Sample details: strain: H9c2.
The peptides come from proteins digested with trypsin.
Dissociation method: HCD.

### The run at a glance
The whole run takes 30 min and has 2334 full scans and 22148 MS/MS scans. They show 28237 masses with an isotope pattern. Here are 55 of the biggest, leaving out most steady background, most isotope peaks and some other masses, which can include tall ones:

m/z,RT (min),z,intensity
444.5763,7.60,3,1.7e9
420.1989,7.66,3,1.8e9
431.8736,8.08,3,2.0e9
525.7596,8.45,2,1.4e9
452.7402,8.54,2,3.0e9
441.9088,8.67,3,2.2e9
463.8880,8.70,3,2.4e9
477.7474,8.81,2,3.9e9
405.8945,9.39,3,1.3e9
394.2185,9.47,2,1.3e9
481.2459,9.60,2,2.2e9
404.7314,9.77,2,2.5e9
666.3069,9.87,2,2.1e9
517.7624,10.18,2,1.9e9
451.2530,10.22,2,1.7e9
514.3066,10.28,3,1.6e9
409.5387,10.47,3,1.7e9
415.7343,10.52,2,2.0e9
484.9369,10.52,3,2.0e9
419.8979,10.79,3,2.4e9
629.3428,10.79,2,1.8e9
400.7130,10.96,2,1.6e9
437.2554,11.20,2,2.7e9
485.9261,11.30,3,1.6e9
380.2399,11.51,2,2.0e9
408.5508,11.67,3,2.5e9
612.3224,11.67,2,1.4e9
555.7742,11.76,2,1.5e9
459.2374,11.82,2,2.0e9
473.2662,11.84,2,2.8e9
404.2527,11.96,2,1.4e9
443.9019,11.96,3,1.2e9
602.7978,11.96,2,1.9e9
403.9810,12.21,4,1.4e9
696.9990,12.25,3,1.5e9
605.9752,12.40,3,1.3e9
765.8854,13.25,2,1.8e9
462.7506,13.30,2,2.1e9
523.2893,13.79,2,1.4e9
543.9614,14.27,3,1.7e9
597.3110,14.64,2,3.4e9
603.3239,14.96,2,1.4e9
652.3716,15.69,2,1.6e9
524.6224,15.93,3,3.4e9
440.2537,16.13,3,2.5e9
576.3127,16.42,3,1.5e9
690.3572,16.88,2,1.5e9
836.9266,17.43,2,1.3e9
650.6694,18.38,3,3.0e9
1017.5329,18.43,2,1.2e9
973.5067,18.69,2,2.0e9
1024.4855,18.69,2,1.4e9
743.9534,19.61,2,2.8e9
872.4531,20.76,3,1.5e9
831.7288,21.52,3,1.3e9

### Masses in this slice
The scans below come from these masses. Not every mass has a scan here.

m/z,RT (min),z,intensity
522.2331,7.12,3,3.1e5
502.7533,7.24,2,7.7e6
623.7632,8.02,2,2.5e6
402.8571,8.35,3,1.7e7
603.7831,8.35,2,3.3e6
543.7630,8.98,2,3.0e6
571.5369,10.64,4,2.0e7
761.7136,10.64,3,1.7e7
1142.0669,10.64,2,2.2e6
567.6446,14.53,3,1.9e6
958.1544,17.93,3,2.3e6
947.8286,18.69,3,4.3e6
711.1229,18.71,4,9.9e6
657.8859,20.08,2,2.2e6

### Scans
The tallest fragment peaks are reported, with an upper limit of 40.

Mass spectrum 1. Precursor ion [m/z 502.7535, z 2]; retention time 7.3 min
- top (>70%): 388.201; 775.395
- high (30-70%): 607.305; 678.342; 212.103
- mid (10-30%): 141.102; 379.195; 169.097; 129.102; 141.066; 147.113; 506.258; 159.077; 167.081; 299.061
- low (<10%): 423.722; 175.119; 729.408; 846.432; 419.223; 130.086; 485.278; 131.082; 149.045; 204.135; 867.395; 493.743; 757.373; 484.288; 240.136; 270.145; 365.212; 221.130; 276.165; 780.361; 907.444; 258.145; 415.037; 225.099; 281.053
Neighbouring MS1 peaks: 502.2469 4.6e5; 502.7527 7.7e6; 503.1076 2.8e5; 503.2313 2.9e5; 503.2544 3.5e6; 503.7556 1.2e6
Matched peaks: 147.11 y1 +K, 204.14 y2 +G, 419.22 y4 +SQ, 506.26 y5 +S, 607.31 y6 +T, 678.34 y7 +A, 775.40 y8 +P, 388.20 y8^2, 846.43 y9 +A, 423.72 y9^2, 159.08 b2 +AS, 129.10 y1-18, 130.09 y1-17, 379.20 y8-18^2, 141.07 b2-18, 212.10 b3-18, 131.08 a2, 141.10 int(AP-28), 169.10 int(AP), 240.14 int(APA), 270.15 int(PAT)
Peptide candidates:
- ASAPATSSQGK - high

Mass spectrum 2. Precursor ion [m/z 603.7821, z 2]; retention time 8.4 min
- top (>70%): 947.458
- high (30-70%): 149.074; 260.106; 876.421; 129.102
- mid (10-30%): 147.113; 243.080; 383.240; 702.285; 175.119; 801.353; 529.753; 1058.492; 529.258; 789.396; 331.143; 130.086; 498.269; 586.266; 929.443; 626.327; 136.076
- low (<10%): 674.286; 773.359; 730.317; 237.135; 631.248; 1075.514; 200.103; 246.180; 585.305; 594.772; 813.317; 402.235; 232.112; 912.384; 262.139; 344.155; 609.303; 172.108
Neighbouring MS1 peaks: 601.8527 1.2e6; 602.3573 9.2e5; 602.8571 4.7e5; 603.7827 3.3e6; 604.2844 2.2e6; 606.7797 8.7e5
Matched peaks: 147.11 y1 +K, 246.18 y2 +V, 383.24 y3 +H, 498.27 y4 +D, 626.33 y5 +Q, 789.40 y6 +Y, 876.42 y7 +S, 947.46 y8 +A, 1075.51 y9 +Q, 260.11 b2 +MQ, 331.14 b3 +A, 129.10 y1-18, 130.09 y1-17, 609.30 y5-17, 929.44 y8-18, 1058.49 y9-17, 529.26 y9-18^2, 529.75 y9-17^2, 243.08 b2-17, 232.11 a2, 594.77 p-18^2, 172.11 int(QA-28), 200.10 int(QA), 237.14 int(HV), 136.08 imm Y
Peptide candidates:
- MQASYQDHVK - high

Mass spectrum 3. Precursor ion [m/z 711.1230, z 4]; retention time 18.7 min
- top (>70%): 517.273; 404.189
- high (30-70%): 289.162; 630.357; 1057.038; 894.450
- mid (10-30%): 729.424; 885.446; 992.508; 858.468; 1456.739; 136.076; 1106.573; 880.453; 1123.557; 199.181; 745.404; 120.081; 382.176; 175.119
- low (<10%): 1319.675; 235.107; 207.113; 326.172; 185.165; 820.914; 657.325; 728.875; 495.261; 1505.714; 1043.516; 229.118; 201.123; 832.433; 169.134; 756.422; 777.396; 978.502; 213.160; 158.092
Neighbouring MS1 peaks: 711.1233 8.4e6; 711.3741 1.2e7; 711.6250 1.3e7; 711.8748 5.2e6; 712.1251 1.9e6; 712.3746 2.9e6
Matched peaks: 175.12 y1 +R, 289.16 y3 +GG, 404.19 y4 +D, 517.27 y5 +I, 630.36 y6 +L, 729.42 y7 +V, 858.47 y8 +E, 235.11 b2 +YA, 382.18 b3 +F, 495.26 b4 +L, 745.40 b6 +LH, 832.43 b7 +S, 1123.56 b9 +YQ, 1319.68 b11 +PV, 1456.74 b12 +H, 728.88 b12^2, 777.40 b13^2 +P, 820.91 b14^2 +S, 894.45 b15^2 +F, 992.51 b17^2 +PV, 1057.04 b18^2 +E, 1106.57 b19^2 +V, 158.09 y1-17, 885.45 b15-18^2, 207.11 a2, 185.17 int(VL-28), 201.12 int(VE-28), 213.16 int(VL), 229.12 int(VE), 326.17 int(PVE), 657.33 int(PSFPVE), 120.08 imm F, 136.08 imm Y
Peptide candidates:
- YAFLLHSYQPVHPSFPVEVLIDGGR - high

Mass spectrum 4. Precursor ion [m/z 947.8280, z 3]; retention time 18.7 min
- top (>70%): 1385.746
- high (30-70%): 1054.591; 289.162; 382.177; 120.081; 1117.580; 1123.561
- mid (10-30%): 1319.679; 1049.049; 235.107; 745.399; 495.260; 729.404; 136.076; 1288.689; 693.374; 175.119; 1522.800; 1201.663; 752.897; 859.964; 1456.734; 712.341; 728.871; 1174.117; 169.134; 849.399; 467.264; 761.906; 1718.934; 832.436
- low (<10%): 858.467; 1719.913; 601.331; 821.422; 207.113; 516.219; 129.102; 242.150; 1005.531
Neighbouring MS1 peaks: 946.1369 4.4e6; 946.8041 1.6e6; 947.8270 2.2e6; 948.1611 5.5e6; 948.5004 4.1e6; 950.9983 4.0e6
The same neutral mass as scan 3, at another charge and at about the same time. Shared peaks include that scan's b7, b9, b11, b12, b12^2, y1, y3 and y8.
Matched peaks: 175.12 y1 +R, 289.16 y3 +GG, 858.47 y8, 1054.59 y10 +PV, 1201.66 y11 +F, 601.33 y11^2, 1288.69 y12 +S, 1385.75 y13 +P, 693.37 y13^2, 1522.80 y14 +H, 761.91 y14^2, 1718.93 y16 +PV, 859.96 y16^2, 1005.53 y18^2 +YQ, 1049.05 y19^2 +S, 1117.58 y20^2 +H, 1174.12 y21^2 +L, 235.11 b2 +YA, 382.18 b3 +F, 495.26 b4 +L, 745.40 b6 +LH, 832.44 b7 +S, 1123.56 b9 +YQ, 1319.68 b11 +PV, 1456.73 b12 +H, 728.87 b12^2, 752.90 y14-18^2, 207.11 a2, 467.26 a4, 516.22 int(HSYQ), 120.08 imm F, 136.08 imm Y
Peptide candidates:
- YAFLLHSYQPVHPSFPVEVLIDGGR - high

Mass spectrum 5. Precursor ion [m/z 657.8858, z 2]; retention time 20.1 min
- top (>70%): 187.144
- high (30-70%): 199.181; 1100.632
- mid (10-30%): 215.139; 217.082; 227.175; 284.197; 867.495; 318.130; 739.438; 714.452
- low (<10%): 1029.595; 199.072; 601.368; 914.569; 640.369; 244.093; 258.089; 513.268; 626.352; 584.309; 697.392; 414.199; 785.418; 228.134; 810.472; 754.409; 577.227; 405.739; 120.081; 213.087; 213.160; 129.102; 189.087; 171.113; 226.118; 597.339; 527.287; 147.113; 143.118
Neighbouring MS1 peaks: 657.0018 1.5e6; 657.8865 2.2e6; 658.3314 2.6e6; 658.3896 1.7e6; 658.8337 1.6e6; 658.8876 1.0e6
Matched peaks: 147.11 y1 +K, 601.37 y5, 714.45 y6 +I, 914.57 y8 +SL, 1029.60 y9 +D, 1100.63 y10 +A, 215.14 b2 +TI, 129.10 y1-18, 187.14 a2, 199.18 int(LI-28), 227.18 int(LI), 228.13 int(IN)
Peptide candidates:
- TIADSLINNLLK - high

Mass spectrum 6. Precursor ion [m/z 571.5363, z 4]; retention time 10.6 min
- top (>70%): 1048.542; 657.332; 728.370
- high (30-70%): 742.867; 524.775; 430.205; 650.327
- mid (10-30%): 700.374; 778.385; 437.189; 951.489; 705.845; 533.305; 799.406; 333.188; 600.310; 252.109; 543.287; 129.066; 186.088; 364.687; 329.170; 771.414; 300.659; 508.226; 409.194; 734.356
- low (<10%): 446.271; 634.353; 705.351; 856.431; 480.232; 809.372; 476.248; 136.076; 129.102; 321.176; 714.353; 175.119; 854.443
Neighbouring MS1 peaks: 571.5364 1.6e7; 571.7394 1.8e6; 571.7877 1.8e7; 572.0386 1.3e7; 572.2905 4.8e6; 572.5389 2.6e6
Matched peaks: 175.12 y1 +R, 333.19 y3 +AS, 446.27 y4 +L, 533.31 y5 +S, 634.35 y6 +T, 854.44 y8 +GY, 951.49 y9 +P, 476.25 y9^2, 1048.54 y10 +P, 524.78 y10^2, 650.33 y13^2 +GGH, 714.35 y14^2 +Q, 742.87 y15^2 +G, 778.39 y16^2 +A, 430.21 b4, 543.29 b5 +L, 600.31 b6 +G, 300.66 b6^2, 657.33 b7 +G, 329.17 b7^2, 728.37 b8 +A, 364.69 b8^2, 799.41 b9 +A, 856.43 b10 +G, 705.35 y14-18^2, 705.85 y14-17^2, 734.36 y15-17^2, 700.37 a8, 771.41 a9, 129.07 int(GA), 186.09 int(GQ), 252.11 int(GGH), 136.08 imm Y
Peptide candidates:
- RGSELGGAAGQGGHPPGYTSLASR - high

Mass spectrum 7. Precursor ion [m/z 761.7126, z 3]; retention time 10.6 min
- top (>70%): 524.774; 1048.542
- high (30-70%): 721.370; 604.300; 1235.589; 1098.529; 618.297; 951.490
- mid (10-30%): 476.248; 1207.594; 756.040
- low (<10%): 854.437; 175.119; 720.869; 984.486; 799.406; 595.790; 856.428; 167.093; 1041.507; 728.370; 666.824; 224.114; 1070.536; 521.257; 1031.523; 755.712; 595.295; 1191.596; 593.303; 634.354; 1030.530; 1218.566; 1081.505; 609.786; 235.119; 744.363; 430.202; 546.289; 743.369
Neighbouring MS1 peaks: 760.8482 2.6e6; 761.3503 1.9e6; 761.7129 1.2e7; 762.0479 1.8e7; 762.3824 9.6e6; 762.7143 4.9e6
Same neutral mass as scan 6, at another charge and at about the same time. The peaks in common include scan 6's b10, y1, y6, y8, y9, y9^2, y10 and y10^2.
Matched peaks: 175.12 y1 +R, 634.35 y6, 854.44 y8 +GY, 951.49 y9 +P, 476.25 y9^2, 1048.54 y10 +P, 524.77 y10^2, 593.30 y11^2 +H, 430.20 b4, 728.37 b8, 799.41 b9 +A, 856.43 b10 +G, 984.49 b11 +Q, 1041.51 b12 +G, 521.26 b12^2, 1098.53 b13 +G, 1235.59 b14 +H, 618.30 b14^2, 666.82 b15^2 +P, 1030.53 y10-18, 1031.52 y10-17, 1081.51 b13-17, 1218.57 b14-17, 609.79 b14-17^2, 1070.54 a13, 1207.59 a14, 755.71 p-18^3, 756.04 p-17^3, 235.12 int(HP)
Peptide candidates:
- RGSELGGAAGQGGHPPGYTSLASR - high

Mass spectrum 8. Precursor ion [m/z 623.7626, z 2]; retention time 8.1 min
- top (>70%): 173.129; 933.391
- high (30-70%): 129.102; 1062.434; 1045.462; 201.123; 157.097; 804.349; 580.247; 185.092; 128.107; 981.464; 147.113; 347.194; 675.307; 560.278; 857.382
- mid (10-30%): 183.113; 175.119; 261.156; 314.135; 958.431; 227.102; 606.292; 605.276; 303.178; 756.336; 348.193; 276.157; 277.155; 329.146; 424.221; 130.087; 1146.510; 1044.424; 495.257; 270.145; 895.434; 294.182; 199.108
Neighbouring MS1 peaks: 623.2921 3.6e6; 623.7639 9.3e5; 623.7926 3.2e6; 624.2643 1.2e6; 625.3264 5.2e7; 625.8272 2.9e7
Matched peaks: 175.12 y1 +R, 303.18 y3 +AG, 560.28 y5 +QE, 675.31 y6 +D, 804.35 y7 +E, 933.39 y8 +E, 1062.43 y9 +E, 580.25 y10^2 +P, 185.09 b2 +SP, 314.14 b3 +E, 1044.42 y9-18, 157.10 a2, 329.15 int(QEA)
Peptide candidates:
- SPEEEDQEAGR - high
Probable second peptide in the scan: VTSTTNM(+15.99)AYNK (2+, m/z 623.29): 147.11 y1, 201.12 b2, 261.16 y2, 424.22 y3, 495.26 y4, 756.34 y6, 857.38 y7, 958.43 y8, 1045.46 y9, 1146.51 y10

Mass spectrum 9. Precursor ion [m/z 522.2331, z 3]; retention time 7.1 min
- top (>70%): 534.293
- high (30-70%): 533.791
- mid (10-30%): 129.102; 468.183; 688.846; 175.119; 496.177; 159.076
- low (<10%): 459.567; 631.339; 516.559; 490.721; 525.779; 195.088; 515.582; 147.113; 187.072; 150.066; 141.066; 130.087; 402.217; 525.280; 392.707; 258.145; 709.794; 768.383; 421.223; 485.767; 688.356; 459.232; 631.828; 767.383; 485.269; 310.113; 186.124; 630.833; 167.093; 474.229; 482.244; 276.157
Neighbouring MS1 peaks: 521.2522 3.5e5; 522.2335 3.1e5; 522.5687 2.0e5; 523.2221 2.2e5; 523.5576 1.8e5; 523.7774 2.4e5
Matched peaks: 147.11 y1 +K, 276.16 y2 +E, 709.79 b11^2, 129.10 y1-18, 130.09 y1-17, 258.15 y2-18, 516.56 p-17^3
Peptide candidates:
- EEKEKEEEEEEK - low
- KEEKEEEEEEEK - very low

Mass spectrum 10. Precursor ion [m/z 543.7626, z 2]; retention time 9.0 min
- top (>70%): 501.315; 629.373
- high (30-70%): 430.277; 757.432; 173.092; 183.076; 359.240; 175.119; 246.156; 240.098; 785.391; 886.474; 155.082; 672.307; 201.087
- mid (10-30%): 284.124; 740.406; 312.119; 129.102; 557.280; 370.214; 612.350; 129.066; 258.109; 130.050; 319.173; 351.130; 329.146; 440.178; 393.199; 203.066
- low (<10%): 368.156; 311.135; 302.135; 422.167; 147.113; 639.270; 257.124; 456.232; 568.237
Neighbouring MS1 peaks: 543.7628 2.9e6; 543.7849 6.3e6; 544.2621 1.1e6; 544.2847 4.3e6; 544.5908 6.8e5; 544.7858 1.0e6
Matched peaks: 175.12 y1 +R, 319.17 y3 +GS, 456.23 y4 +H, 557.28 y5 +T, 672.31 y6 +D, 785.39 y7 +L, 393.20 y7^2, 203.07 b2 +DS, 302.14 b3 +V, 284.12 b3-18
Peptide candidates:
- DSVLDTHGSR - high
Probable second peptide in the scan: EAEQQAALAR (2+, m/z 543.78): 201.09 b2, 246.16 y2, 359.24 y3, 430.28 y4, 501.32 y5, 629.37 y6, 757.43 y7, 886.47 y8

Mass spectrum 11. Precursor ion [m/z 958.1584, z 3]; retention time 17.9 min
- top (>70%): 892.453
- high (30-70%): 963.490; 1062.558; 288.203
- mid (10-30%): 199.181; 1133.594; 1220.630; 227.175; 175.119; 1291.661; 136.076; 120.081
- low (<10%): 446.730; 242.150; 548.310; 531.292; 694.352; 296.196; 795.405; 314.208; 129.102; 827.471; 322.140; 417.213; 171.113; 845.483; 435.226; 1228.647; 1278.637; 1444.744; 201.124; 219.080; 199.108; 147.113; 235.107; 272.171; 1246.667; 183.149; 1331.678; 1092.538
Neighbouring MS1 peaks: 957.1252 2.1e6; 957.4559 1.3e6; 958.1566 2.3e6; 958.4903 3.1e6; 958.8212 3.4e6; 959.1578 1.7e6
Matched peaks: 175.12 y1 +R, 288.20 y2 +L, 531.29 y5 +AGD, 694.35 y6 +Y, 795.41 y7 +T, 892.45 y8 +P, 446.73 y8^2, 963.49 y9 +A, 1062.56 y10 +V, 1133.59 y11 +A, 1220.63 y12 +S, 1291.66 y13 +A, 227.18 b2 +LI, 314.21 b3 +S, 548.31 b5 +FS, 845.48 b8 +PTV, 1246.67 b12, 296.20 b3-18, 827.47 b8-18, 1228.65 b12-18, 199.18 a2, 171.11 int(AV), 199.11 int(PT), 201.12 int(IS), 219.08 int(M(+15.99)A), 235.11 int(SF), 242.15 int(AVA), 322.14 int(SFS), 435.23 int(ISFS), 120.08 imm F, 136.08 imm Y
Peptide candidates:
- LISFSPTVNTSVSTM(+15.99)ASAVAPTYAGDLR - fairly high

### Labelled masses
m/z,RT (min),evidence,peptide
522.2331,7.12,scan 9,EEKEKEEEEEEK (only a guess)
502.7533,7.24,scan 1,ASAPATSSQGK
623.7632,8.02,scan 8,SPEEEDQEAGR
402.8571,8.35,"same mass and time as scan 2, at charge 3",MQASYQDHVK
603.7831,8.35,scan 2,MQASYQDHVK
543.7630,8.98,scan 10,DSVLDTHGSR
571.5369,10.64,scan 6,RGSELGGAAGQGGHPPGYTSLASR
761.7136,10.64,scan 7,RGSELGGAAGQGGHPPGYTSLASR
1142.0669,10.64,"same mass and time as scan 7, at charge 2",RGSELGGAAGQGGHPPGYTSLASR
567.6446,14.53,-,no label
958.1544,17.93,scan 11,LISFSPTVNTSVSTM(+15.99)ASAVAPTYAGDLR
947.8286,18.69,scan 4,YAFLLHSYQPVHPSFPVEVLIDGGR
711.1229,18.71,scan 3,YAFLLHSYQPVHPSFPVEVLIDGGR
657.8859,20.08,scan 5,TIADSLINNLLK